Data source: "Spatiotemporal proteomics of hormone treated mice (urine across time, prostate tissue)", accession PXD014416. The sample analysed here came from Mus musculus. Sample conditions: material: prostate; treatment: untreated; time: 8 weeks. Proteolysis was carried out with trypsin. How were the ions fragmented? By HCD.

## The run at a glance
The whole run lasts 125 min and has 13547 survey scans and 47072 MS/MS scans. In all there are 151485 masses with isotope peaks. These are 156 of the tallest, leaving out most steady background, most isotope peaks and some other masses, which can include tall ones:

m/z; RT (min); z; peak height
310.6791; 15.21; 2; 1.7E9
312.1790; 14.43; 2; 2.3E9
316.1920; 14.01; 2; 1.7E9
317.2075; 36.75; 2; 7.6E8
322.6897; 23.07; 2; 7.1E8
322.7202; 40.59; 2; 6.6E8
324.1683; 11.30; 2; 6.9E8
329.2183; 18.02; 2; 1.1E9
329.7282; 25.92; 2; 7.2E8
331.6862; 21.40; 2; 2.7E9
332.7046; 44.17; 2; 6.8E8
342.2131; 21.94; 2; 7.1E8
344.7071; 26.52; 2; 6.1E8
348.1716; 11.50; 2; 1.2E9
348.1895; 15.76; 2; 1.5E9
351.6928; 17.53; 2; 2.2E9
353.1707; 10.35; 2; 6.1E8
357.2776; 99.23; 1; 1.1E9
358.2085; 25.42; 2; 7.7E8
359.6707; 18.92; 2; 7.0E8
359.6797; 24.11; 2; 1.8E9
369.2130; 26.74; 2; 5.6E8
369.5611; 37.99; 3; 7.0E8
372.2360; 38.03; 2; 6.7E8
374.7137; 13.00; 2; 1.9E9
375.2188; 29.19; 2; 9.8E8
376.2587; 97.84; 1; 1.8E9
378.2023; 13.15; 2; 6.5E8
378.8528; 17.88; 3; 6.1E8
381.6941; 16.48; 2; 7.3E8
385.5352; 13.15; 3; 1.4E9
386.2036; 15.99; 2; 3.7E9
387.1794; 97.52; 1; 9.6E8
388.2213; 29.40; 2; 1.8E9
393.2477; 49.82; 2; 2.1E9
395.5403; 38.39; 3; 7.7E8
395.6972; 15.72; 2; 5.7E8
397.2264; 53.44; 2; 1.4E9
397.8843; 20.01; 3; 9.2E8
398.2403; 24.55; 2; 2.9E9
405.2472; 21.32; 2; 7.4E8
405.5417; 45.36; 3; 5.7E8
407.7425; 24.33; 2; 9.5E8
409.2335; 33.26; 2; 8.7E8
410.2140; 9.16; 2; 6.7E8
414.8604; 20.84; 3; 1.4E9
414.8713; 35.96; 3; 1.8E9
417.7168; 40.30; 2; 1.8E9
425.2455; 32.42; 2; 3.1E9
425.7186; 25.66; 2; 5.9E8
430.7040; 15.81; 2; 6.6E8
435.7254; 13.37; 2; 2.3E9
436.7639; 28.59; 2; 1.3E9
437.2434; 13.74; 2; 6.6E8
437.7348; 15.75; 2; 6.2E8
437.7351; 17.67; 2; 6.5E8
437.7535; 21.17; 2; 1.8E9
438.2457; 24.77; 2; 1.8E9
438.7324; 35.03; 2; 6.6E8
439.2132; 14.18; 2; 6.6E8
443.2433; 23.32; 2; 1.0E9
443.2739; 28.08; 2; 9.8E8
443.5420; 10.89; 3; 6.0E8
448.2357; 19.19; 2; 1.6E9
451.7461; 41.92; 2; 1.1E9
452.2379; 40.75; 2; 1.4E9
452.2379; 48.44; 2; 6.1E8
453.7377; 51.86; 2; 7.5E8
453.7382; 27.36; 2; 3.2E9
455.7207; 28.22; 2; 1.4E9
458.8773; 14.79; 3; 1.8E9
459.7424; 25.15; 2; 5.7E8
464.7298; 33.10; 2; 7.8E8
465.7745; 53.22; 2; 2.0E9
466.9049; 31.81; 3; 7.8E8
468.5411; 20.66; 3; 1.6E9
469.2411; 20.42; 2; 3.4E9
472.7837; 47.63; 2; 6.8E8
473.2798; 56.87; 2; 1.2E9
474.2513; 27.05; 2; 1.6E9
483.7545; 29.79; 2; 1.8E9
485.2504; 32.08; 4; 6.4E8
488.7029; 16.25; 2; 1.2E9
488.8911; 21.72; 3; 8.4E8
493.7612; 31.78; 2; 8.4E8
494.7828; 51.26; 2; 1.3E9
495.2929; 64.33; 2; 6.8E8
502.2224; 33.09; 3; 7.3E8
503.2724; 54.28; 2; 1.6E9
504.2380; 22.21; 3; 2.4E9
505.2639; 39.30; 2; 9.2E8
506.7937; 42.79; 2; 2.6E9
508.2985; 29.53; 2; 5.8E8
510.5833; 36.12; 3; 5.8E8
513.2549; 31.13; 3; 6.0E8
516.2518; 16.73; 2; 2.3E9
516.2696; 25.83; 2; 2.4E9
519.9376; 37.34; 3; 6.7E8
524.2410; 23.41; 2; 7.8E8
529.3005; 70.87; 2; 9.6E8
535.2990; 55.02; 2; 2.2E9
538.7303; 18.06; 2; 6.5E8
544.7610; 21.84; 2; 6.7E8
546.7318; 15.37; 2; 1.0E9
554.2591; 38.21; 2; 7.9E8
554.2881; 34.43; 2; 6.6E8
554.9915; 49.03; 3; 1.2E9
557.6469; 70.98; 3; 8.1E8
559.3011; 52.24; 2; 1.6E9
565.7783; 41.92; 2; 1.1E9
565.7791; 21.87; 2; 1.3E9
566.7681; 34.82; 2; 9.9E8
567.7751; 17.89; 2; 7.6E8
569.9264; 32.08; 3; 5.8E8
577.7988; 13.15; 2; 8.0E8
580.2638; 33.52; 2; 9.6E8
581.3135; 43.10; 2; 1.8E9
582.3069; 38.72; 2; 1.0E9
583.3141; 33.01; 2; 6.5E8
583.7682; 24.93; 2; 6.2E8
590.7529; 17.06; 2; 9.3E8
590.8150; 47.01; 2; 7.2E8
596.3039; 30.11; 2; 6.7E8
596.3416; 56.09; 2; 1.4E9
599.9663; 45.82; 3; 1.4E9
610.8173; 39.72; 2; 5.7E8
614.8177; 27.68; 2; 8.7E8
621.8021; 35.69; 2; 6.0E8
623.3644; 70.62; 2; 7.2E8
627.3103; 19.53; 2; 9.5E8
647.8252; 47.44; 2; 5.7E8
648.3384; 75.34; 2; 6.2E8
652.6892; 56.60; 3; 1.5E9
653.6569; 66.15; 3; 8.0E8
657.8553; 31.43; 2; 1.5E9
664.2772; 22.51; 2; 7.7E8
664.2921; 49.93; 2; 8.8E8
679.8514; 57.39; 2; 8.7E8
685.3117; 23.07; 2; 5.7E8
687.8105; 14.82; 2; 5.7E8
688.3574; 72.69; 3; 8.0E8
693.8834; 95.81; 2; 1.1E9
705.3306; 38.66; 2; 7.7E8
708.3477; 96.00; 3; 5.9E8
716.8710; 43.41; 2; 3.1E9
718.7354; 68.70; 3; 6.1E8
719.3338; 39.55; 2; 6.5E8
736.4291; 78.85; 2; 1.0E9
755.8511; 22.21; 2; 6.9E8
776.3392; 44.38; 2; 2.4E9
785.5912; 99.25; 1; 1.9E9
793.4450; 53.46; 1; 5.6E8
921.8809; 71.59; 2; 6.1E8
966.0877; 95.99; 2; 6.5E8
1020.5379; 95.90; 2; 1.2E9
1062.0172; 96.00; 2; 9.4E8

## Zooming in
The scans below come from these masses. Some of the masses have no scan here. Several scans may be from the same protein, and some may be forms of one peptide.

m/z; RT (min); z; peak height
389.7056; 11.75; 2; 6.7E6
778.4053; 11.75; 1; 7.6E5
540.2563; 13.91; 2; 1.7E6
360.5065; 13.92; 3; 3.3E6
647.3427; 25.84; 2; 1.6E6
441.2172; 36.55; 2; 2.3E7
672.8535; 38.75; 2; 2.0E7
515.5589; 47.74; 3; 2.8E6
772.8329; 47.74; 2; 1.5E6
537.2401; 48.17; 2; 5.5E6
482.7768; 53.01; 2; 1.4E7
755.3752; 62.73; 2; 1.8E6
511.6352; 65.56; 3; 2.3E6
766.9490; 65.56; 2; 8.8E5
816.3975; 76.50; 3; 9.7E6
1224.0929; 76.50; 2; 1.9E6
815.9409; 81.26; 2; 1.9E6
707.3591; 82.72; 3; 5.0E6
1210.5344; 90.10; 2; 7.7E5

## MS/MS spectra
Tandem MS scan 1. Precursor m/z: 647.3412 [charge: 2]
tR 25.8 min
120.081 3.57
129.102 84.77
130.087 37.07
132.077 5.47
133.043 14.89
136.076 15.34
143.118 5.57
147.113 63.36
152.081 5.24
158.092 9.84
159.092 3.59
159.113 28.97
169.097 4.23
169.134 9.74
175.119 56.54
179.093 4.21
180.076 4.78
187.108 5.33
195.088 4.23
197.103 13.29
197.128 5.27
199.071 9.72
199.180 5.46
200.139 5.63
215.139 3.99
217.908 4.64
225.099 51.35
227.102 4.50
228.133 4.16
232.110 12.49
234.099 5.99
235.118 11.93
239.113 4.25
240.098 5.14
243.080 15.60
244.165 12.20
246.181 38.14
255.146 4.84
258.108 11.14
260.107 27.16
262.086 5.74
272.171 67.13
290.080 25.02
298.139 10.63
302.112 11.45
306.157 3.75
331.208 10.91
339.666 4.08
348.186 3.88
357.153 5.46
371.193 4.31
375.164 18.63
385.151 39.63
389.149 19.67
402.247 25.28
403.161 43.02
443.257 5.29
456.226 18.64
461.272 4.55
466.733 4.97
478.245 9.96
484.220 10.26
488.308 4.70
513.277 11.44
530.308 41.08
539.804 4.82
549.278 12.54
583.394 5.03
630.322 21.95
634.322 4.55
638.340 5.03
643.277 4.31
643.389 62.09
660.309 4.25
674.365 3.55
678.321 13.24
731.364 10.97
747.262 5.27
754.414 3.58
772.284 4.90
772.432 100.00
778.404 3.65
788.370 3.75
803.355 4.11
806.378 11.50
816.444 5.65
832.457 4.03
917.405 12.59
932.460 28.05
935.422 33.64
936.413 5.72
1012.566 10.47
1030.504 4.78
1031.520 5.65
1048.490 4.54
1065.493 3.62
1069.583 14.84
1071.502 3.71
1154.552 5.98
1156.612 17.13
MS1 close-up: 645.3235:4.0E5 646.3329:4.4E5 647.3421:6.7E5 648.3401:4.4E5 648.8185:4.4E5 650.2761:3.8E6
Rank 1: HSGPVAEQEIVK - 99%
Source protein: Indolethylamine N-methyltransferase (Inmt, P40936)
Peak identities:
129.102  y1-H2O
130.087  y1-NH3
147.113  y1
197.103  a2
225.099  b2
246.181  y2
339.666  b7^2
371.193  QEI internal
478.245  b5
488.308  y4
549.278  b6
638.340  p-H2O^2
660.309  b7-H2O
678.321  b7
788.370  b8-H2O
806.378  b8
816.444  y7
917.405  b9-H2O
935.422  b9
1012.566  y9
1030.504  b10-H2O
1069.583  y10
1156.612  y11

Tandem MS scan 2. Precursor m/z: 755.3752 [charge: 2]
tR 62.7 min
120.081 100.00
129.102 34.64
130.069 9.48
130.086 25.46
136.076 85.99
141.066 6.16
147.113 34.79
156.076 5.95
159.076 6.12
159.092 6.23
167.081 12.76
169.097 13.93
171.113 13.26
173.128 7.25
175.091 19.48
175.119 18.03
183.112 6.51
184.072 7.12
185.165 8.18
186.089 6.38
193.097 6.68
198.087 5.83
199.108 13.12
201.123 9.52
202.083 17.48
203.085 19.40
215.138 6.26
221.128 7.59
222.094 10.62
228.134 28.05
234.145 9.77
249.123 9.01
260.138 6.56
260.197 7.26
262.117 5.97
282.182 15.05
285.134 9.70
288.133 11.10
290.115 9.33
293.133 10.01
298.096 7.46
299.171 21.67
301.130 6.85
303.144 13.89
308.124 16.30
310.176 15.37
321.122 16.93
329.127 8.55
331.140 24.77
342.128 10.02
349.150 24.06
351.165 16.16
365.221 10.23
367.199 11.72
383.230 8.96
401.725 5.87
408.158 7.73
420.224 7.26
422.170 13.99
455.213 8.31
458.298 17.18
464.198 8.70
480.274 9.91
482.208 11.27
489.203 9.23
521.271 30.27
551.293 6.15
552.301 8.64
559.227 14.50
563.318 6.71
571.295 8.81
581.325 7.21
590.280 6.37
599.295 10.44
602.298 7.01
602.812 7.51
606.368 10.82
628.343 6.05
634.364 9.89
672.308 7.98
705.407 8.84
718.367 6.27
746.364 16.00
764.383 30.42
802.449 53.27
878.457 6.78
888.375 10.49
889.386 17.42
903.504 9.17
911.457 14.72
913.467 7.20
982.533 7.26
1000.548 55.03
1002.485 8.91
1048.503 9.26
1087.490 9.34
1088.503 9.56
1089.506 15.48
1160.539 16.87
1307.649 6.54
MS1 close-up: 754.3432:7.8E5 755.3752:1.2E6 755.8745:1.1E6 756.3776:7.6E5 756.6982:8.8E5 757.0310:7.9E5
Rank 1: INAYHFPDELYK - 99%
Source protein: Ufm1-specific protease 2 (Ufsp2, Q99K23)
Peak identities:
120.081  imm F
129.102  y1-H2O
130.086  y1-NH3
136.076  imm Y
147.113  y1
228.134  b2
299.171  b3
310.176  y2
342.128  PDE internal
349.150  NAY internal
455.213  PDEL internal
552.301  y4
571.295  a5
599.295  b5
718.367  a6
746.364  b6
764.383  y6
911.457  y7
1048.503  y8
1087.490  b9
1088.503  b9+i

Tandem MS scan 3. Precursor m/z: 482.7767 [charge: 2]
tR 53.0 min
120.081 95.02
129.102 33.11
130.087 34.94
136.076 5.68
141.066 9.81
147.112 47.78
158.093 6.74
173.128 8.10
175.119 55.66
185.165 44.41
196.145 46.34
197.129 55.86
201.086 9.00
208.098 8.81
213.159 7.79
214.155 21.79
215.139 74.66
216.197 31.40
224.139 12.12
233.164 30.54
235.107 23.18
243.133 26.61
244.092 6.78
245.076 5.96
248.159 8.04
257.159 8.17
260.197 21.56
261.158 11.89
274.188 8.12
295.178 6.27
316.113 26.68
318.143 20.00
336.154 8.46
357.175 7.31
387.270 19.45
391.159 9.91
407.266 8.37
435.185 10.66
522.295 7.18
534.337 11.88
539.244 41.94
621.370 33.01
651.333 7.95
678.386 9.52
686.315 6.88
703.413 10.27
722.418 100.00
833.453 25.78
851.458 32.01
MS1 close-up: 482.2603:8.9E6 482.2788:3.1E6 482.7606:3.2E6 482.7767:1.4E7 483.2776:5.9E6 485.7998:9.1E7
Rank 1: LETSFLVR - 99%
Source protein: Cadherin-1 (Cdh1, P09803)
Peak identities:
120.081  imm F
158.093  y1-NH3
175.119  y1
185.165  LV-CO internal
213.159  LV internal
215.139  a2
233.164  FL-CO internal
235.107  SF internal
243.133  b2
257.159  y2-NH3
261.158  FL internal
274.188  y2
318.143  TSF-H2O internal
336.154  TSF internal
387.270  y3
534.337  y4
621.370  y5
722.418  y6
833.453  y7-H2O
851.458  y7

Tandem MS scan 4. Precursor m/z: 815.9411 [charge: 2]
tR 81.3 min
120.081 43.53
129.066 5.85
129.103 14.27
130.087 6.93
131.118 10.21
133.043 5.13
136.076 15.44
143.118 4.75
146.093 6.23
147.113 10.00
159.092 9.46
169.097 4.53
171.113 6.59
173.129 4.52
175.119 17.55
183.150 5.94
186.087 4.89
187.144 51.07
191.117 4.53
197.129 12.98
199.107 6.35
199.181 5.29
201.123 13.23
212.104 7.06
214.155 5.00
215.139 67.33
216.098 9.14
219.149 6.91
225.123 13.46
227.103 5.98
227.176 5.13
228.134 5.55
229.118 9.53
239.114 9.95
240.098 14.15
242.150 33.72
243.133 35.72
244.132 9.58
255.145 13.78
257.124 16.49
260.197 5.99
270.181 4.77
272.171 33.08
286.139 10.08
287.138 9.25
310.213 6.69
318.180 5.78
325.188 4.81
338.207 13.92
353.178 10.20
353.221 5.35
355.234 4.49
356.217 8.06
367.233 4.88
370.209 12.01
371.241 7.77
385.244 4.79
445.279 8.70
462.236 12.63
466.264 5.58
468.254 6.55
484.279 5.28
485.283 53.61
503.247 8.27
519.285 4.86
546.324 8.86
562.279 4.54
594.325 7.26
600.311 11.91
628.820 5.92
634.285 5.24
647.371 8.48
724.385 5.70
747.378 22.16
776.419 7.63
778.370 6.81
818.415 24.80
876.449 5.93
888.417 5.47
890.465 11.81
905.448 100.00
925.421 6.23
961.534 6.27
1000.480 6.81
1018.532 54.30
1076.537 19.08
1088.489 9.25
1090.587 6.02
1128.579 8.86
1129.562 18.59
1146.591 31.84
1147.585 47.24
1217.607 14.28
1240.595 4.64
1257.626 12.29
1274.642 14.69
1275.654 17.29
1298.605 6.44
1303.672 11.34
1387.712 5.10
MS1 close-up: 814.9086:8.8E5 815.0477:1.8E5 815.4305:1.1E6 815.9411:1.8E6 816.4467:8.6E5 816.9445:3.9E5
Rank 1: TILGVAWNETTGQIK - 99%
Source protein: Ufm1-specific protease 2 (Ufsp2, Q99K23)
Peak identities:
129.103  y1-H2O
130.087  y1-NH3
147.113  y1
159.092  imm W
187.144  a2
197.129  b2-H2O
215.139  b2
228.134  GVA internal
260.197  y2
270.181  LGV internal
287.138  TGQ internal
310.213  b3-H2O
367.233  b4-H2O
385.244  b4
445.279  y4
546.324  y5
647.371  y6
776.419  y7
890.465  y8
1076.537  y9
1129.562  y10-H2O
1147.585  y10
1303.672  y12
Probably mixed in: ELLQQISAFDNVPR/2 at m/z 815.43, with y1 175.119, b2 243.133, y2 272.171, b3 356.217, y3 371.241, b4 484.279, y4 485.283, y5 600.311, y6 747.378, y7 818.415, y8 905.448, y9 1018.532, y10 1146.591

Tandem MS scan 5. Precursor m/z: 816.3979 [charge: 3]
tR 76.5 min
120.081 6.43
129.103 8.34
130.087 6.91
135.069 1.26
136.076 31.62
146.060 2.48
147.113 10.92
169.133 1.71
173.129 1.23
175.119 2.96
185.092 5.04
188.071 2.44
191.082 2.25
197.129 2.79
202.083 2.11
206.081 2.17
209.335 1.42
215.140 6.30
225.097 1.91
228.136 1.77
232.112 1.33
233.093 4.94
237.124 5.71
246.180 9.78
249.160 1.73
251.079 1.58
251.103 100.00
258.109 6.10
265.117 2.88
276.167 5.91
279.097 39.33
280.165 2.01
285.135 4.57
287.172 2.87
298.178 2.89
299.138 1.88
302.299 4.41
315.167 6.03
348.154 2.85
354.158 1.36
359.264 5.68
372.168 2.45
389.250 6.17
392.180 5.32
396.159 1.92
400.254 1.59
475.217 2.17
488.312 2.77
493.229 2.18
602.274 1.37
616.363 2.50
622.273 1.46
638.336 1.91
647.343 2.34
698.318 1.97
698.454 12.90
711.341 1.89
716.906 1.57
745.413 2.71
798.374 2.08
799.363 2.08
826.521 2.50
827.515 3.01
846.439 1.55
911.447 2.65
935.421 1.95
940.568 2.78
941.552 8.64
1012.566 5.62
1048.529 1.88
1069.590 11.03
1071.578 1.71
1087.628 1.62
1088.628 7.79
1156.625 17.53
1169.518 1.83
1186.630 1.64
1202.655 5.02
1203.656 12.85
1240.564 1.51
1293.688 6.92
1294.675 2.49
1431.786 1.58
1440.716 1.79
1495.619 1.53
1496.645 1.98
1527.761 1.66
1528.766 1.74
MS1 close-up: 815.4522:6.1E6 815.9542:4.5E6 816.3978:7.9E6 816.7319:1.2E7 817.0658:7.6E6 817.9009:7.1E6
Relative to scan 1, the neutral mass is about 1153.50 Da heavier. Shared peaks include that scan's y1, y2, y4, y9, y10 and y11.
Rank 1: DYLTTYYSFHSGPVAEQEIVK - 99%
Source protein: Indolethylamine N-methyltransferase (Inmt, P40936)
Peak identities:
120.081  imm F
129.103  y1-H2O
130.087  y1-NH3
136.076  imm Y
147.113  y1
169.133  PV-CO internal
197.129  PV internal
215.140  LT internal
225.097  HS internal
237.124  TY-CO internal
246.180  y2
251.103  a2
258.109  EQ internal
265.117  TY internal
279.097  b2
285.135  FH internal
354.158  SFH-H2O internal
359.264  y3
372.168  SFH internal
392.180  b3
475.217  b4-H2O
488.312  y4
493.229  b4
616.363  y5
638.336  y12-H2O^2
647.343  y12^2
745.413  y6
1012.566  y9
1069.590  y10
1156.625  y11
1293.688  y12
1527.761  y14
1528.766  y14+i
Probably mixed in: LSGGIDFNQPLVITR/2 at m/z 815.45, with y1 175.119, y2 276.167, b4 315.167, y3 389.250, y6 698.454, y9 1087.628, y10 1202.655

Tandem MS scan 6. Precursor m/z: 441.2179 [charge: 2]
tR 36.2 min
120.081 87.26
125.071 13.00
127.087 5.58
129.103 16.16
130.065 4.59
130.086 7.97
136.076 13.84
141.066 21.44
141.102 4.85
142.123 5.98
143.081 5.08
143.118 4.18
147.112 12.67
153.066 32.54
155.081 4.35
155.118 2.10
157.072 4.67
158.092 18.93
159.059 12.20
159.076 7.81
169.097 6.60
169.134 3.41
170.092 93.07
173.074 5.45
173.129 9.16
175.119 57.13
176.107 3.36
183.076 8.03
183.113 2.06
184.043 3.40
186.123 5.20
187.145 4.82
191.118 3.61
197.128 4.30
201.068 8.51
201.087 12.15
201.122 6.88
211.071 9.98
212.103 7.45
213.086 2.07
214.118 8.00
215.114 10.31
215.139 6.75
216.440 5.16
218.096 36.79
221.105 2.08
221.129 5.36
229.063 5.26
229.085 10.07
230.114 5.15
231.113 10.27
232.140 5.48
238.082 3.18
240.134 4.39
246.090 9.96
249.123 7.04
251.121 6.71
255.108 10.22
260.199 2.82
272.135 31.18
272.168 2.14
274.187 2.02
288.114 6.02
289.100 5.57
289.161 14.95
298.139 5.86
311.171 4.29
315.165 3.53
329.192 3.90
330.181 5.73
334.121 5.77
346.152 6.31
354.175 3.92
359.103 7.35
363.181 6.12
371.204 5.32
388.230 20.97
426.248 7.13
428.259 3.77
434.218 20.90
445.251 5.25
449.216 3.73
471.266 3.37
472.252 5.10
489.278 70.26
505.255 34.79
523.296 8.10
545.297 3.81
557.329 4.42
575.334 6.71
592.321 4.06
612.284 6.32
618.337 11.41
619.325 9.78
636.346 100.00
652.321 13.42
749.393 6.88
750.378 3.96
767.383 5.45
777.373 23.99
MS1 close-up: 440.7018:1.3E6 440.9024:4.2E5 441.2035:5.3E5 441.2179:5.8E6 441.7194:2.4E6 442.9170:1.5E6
Rank 1: NMFTVNR - 99%
Source protein: Cadherin-1 (Cdh1, P09803)
Peak identities:
120.081  imm F
158.092  y1-NH3
173.129  TV-CO internal
175.119  y1
183.113  TV-H2O internal
186.123  VN-CO internal
201.122  TV internal
214.118  VN internal
218.096  a2
221.129  FT-CO internal
229.063  b2-NH3
231.113  FT-H2O internal
246.090  b2
249.123  FT internal
272.135  y2-NH3
289.161  y2
315.165  TVN internal
371.204  y3-NH3
388.230  y3
471.266  y4-H2O
472.252  y4-NH3
489.278  y4
618.337  y5-H2O
619.325  y5-NH3
636.346  y5
767.383  y6

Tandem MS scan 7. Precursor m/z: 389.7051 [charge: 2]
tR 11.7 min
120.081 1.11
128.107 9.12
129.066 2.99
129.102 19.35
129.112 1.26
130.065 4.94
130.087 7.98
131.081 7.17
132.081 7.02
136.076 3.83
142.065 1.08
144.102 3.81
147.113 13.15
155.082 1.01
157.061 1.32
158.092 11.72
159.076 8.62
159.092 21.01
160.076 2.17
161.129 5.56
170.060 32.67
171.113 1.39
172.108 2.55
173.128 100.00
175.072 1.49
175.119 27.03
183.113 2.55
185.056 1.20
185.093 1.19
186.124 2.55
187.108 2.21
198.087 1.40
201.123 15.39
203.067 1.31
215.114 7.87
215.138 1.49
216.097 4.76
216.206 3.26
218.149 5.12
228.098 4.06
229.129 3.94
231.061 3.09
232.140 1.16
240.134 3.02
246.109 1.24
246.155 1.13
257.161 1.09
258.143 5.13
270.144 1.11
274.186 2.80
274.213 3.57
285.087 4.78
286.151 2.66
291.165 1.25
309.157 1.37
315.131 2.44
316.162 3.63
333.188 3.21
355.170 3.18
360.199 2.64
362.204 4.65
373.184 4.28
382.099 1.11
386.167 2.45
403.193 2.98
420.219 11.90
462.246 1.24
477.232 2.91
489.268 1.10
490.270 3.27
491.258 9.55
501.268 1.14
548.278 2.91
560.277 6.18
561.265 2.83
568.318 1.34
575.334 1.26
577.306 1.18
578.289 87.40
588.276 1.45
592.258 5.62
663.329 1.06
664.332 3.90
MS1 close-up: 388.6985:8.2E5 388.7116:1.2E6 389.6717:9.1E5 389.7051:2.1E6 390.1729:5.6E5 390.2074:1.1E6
Rank 1: SISASSAR - 99%
Source protein: Keratin, type I cytoskeletal 15 (Krt15, Q61414) (or a close relative), a common contaminant
Peak identities:
129.112  imm R
131.081  SA-CO internal
157.061  SS-H2O internal
158.092  y1-NH3
159.076  SA internal
173.128  a2
175.072  SS internal
175.119  y1
183.113  b2-H2O
201.123  b2
228.098  SAS-H2O internal
229.129  y2-NH3
246.109  SAS internal
246.155  y2
270.144  b3-H2O
316.162  y3-NH3
333.188  y3
403.193  y4-NH3
420.219  y4
491.258  y5
560.277  y6-H2O
561.265  y6-NH3
578.289  y6

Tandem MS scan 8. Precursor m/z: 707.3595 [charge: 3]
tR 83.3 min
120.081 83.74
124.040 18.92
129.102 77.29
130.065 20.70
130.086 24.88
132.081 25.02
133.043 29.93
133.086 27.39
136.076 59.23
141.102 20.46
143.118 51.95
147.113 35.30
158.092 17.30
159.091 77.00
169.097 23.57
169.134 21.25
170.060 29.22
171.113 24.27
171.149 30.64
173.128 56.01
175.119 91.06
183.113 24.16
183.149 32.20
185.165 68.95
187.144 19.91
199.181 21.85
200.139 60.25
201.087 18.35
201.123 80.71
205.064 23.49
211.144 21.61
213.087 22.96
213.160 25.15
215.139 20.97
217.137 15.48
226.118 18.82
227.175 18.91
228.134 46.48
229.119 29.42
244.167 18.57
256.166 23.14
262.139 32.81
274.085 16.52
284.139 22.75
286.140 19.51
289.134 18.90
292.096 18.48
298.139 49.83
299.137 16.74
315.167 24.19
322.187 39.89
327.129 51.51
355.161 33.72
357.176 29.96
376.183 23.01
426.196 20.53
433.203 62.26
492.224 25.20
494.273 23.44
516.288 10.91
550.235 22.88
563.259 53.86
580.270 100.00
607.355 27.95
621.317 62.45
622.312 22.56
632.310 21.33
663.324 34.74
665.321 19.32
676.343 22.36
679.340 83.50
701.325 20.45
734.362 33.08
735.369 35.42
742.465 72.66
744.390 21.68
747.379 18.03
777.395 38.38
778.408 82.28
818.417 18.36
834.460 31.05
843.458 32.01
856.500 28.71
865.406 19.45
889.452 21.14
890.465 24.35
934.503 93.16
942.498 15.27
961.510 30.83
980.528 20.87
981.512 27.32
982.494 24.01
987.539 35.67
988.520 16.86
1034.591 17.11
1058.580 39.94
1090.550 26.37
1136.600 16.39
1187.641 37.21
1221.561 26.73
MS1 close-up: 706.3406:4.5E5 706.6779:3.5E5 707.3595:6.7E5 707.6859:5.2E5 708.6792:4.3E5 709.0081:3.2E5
Rank 1: unidentified

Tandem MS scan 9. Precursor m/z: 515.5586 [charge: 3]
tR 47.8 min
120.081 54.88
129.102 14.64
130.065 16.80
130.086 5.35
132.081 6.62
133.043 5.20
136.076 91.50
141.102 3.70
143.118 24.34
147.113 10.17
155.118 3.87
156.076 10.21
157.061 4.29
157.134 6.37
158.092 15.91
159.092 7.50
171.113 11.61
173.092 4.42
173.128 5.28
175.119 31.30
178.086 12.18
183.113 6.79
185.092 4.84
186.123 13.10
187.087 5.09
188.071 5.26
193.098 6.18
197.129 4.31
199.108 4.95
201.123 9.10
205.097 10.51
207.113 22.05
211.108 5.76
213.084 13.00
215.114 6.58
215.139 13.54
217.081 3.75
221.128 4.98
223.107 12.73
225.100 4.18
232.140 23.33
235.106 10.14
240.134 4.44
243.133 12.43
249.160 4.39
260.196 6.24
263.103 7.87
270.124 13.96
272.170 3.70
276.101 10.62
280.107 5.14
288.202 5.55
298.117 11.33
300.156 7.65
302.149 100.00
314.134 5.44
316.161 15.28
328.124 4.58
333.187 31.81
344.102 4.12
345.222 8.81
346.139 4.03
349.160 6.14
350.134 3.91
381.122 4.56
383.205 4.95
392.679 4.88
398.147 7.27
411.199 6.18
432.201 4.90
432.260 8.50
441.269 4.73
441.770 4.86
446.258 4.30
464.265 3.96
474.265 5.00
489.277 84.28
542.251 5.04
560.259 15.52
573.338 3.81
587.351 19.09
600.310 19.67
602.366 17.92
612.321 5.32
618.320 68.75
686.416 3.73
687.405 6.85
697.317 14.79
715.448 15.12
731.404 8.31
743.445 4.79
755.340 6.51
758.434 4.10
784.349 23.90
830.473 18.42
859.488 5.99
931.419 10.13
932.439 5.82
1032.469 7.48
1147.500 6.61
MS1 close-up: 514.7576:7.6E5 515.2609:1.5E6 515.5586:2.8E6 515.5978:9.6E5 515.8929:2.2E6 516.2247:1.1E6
Rank 1: YSFDTFSHQRPC(cam) - 98%
Source protein: Aldehyde dehydrogenase family 3 member A2 (Aldh3a2, P47740)
Peak identities:
120.081  imm F
133.043  imm C(cam)
136.076  imm Y
223.107  a2
276.101  y2
349.160  y5^2
350.134  SFD internal
392.679  y6^2
432.201  y3
542.251  y4-H2O
560.259  y4
697.317  y5
784.349  y6
931.419  y7
1032.469  y8
1147.500  y9

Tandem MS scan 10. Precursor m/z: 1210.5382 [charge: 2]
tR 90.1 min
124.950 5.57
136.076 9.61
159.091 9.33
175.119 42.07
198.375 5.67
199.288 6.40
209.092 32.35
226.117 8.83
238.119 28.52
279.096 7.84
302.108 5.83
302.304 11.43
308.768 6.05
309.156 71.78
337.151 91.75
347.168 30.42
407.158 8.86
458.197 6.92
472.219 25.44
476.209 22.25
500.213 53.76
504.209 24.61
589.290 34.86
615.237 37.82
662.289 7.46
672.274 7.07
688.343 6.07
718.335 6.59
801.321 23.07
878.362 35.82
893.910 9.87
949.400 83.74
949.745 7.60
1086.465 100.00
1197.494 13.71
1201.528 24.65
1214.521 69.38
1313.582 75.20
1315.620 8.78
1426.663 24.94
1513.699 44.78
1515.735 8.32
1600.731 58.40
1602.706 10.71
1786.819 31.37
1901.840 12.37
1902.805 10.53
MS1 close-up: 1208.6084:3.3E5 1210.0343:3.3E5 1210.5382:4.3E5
Rank 1: EPGAYDWSSIVQHAC(cam)ELEGDR via the M+1 peak - 99%
Source protein: Indolethylamine N-methyltransferase (Inmt, P40936)
Peak identities:
136.076  imm Y
159.091  imm W
175.119  y1
209.092  b2-H2O
226.117  PGA internal
279.096  YD internal
337.151  b4-H2O
347.168  y3
407.158  GAYD internal
458.197  y4-H2O
476.209  y4
500.213  b5-H2O
504.209  PGAYD internal
589.290  y5
615.237  b6-H2O
718.335  y6
801.321  b7-H2O
878.362  y7
893.910  y15^2
949.400  y8
1086.465  y9
1197.494  y10-NH3
1201.528  p-NH3^2
1214.521  y10
1313.582  y11
1426.663  y12
1513.699  y13
1600.731  y14
1786.819  y15
1901.840  y16

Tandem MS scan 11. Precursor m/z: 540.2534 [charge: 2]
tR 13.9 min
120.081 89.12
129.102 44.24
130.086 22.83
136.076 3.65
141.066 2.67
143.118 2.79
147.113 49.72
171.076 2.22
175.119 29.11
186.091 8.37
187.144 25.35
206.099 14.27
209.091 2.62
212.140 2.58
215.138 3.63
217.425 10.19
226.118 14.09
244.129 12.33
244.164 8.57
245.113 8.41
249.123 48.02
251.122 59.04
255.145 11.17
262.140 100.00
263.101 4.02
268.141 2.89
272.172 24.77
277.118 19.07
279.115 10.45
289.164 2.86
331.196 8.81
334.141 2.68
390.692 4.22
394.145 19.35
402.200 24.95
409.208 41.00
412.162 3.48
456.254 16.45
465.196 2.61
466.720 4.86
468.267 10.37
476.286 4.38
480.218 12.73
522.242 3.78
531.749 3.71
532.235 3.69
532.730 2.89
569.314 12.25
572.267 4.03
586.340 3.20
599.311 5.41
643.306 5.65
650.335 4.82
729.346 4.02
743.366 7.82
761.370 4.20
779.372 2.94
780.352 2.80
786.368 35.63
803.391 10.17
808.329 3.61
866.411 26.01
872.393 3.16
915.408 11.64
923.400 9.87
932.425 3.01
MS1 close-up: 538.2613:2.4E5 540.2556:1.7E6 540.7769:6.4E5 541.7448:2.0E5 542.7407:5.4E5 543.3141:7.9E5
Rank 1: FEGC(cam)TGRPR - 99%
Source protein: Cadherin-1 (Cdh1, P09803)
Peak identities:
120.081  imm F
175.119  y1
249.123  a2
255.145  y2-NH3
272.172  y2
277.118  b2
334.141  b3
402.200  y7^2
466.720  y8^2
468.267  y4-NH3
531.749  p-NH3^2
569.314  y5-NH3
586.340  y5
729.346  y6-NH3
786.368  y7-NH3
803.391  y7
808.329  b7
915.408  y8-NH3
932.425  y8

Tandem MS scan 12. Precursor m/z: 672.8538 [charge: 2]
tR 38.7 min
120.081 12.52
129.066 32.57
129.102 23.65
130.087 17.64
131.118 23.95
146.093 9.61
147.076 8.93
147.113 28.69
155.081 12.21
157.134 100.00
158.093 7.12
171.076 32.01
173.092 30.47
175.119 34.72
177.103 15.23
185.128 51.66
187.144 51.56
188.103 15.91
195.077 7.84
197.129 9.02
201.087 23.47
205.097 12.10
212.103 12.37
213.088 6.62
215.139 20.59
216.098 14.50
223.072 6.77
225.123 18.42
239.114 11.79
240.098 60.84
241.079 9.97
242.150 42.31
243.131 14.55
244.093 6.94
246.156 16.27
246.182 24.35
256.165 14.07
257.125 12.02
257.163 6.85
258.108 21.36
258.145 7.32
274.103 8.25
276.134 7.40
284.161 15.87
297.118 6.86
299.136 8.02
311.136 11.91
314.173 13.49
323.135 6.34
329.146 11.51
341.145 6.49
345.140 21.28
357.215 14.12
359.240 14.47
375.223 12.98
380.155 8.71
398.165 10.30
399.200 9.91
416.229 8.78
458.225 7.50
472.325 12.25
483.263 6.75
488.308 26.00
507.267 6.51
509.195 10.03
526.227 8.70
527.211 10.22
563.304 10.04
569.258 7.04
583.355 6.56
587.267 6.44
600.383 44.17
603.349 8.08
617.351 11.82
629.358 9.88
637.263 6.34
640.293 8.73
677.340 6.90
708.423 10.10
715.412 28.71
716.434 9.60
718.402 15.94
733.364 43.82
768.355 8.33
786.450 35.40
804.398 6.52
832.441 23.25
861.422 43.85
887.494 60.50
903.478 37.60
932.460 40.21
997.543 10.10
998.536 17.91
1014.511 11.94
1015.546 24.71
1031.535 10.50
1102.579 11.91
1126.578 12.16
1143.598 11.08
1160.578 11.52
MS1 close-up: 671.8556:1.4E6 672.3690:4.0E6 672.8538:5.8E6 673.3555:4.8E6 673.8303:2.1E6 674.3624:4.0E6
Rank 1: ALEQANTELEVK - 99%
Source protein: Keratin, type I cytoskeletal 15 (Krt15, Q61414) (or a close relative), a common contaminant
Peak identities:
129.102  y1-H2O
130.087  y1-NH3
147.113  y1
157.134  a2
185.128  b2
246.182  y2
311.136  EQA-H2O internal
314.173  b3
329.146  EQA internal
345.140  NTE internal
357.215  y3-H2O
375.223  y3
458.225  NTEL internal
488.308  y4
507.267  y9-H2O^2
617.351  y5
718.402  y6
832.441  y7
903.478  y8
1014.511  y9-NH3
1031.535  y9
1160.578  y10

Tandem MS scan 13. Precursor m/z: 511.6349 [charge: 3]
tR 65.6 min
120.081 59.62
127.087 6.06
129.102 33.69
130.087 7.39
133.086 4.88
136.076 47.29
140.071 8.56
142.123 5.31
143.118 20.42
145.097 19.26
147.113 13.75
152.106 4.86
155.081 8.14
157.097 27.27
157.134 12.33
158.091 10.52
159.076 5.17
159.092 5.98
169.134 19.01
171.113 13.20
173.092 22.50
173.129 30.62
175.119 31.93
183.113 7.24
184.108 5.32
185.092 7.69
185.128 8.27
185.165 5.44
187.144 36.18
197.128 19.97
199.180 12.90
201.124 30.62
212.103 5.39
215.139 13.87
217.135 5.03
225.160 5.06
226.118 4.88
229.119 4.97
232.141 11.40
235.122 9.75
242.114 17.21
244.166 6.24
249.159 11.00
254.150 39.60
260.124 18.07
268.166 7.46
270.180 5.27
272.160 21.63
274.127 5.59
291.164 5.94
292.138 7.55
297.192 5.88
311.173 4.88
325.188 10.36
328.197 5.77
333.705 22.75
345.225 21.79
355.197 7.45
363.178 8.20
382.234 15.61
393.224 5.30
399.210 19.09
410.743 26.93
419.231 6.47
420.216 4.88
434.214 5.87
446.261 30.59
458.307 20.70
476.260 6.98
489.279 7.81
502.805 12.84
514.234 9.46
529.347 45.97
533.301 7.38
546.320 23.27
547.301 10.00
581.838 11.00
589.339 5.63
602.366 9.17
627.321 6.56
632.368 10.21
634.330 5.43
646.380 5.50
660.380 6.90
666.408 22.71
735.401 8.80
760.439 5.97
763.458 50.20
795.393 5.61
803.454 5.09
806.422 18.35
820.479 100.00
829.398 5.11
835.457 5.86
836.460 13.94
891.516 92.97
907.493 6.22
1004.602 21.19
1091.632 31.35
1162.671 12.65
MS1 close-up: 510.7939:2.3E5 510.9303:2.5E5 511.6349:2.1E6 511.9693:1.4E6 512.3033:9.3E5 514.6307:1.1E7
Rank 1: VGLTASLAGPHAILGR - 99%
Source protein: Extracellular superoxide dismutase [Cu-Zn] (Sod3, O09164)
Peak identities:
127.087  GP-CO internal
129.102  a2
143.118  GL-CO internal
145.097  TA-CO internal
155.081  GP internal
157.097  b2
157.134  LA-CO internal
158.091  y1-NH3
159.076  AS internal
171.113  GL internal
173.092  TA internal
173.129  SL-CO internal
175.119  y1
183.113  SL-H2O internal
185.128  LA internal
187.144  LT-CO internal
197.128  LT-H2O internal
201.124  SL internal
215.139  LT internal
226.118  AGP internal
232.141  y2
242.114  TAS-H2O internal
254.150  GLT-H2O internal
260.124  TAS internal
270.180  b3
272.160  GLT internal
292.138  GPH internal
328.197  y3-NH3
333.705  y6^2
345.225  y3
363.178  AGPH internal
382.234  y7^2
410.743  y8^2
446.261  y9^2
458.307  y4
502.805  y10^2
529.347  y5
546.320  y11^2
581.838  y12^2
632.368  y13^2
666.408  y6
763.458  y7
803.454  y8-NH3
820.479  y8
891.516  y9
1004.602  y10
1091.632  y11
1162.671  y12

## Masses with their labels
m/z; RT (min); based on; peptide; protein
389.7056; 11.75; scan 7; SISASSAR; Krt15 (or a close relative), a contaminant
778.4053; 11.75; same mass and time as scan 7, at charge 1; SISASSAR; Krt15 (or a close relative), a contaminant
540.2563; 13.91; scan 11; FEGC(cam)TGRPR; Cdh1
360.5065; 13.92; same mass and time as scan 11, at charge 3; FEGC(cam)TGRPR; Cdh1
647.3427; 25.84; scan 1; HSGPVAEQEIVK; Inmt
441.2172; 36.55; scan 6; NMFTVNR; Cdh1
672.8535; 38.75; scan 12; ALEQANTELEVK; Krt15 (or a close relative), a contaminant
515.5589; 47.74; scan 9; YSFDTFSHQRPC(cam); Aldh3a2
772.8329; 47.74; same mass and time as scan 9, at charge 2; YSFDTFSHQRPC(cam); Aldh3a2
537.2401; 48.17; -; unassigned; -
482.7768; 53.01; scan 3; LETSFLVR; Cdh1
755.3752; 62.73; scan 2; INAYHFPDELYK; Ufsp2
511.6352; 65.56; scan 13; VGLTASLAGPHAILGR; Sod3
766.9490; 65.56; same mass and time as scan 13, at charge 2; VGLTASLAGPHAILGR; Sod3
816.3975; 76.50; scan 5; DYLTTYYSFHSGPVAEQEIVK; Inmt
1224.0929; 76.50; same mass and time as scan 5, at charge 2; DYLTTYYSFHSGPVAEQEIVK; Inmt
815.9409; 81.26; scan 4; TILGVAWNETTGQIK; Ufsp2
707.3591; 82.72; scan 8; unassigned; -
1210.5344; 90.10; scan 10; EPGAYDWSSIVQHAC(cam)ELEGDR via the M+1 peak; Inmt

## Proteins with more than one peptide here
- Scans 1, 5 and 10: 3 peptides of Indolethylamine N-methyltransferase (Inmt, P40936). These scans cover residues 20-40 and 102-122 of its 264 residues.
- Scans 2 and 4: 2 peptides of Ufm1-specific protease 2 (Ufsp2, Q99K23). These scans cover residues 238-249 and 399-413 of its 461 residues.
- Scans 3, 6 and 11: 3 peptides of Cadherin-1 (Cdh1, P09803). These scans cover residues 59-67, 96-103 and 317-323 of its 884 residues.
- Scans 7 and 12: 2 peptides of Keratin, type I cytoskeletal 15 (Krt15, Q61414), a common contaminant. These scans cover residues 42-49 and 118-129 of its 452 residues.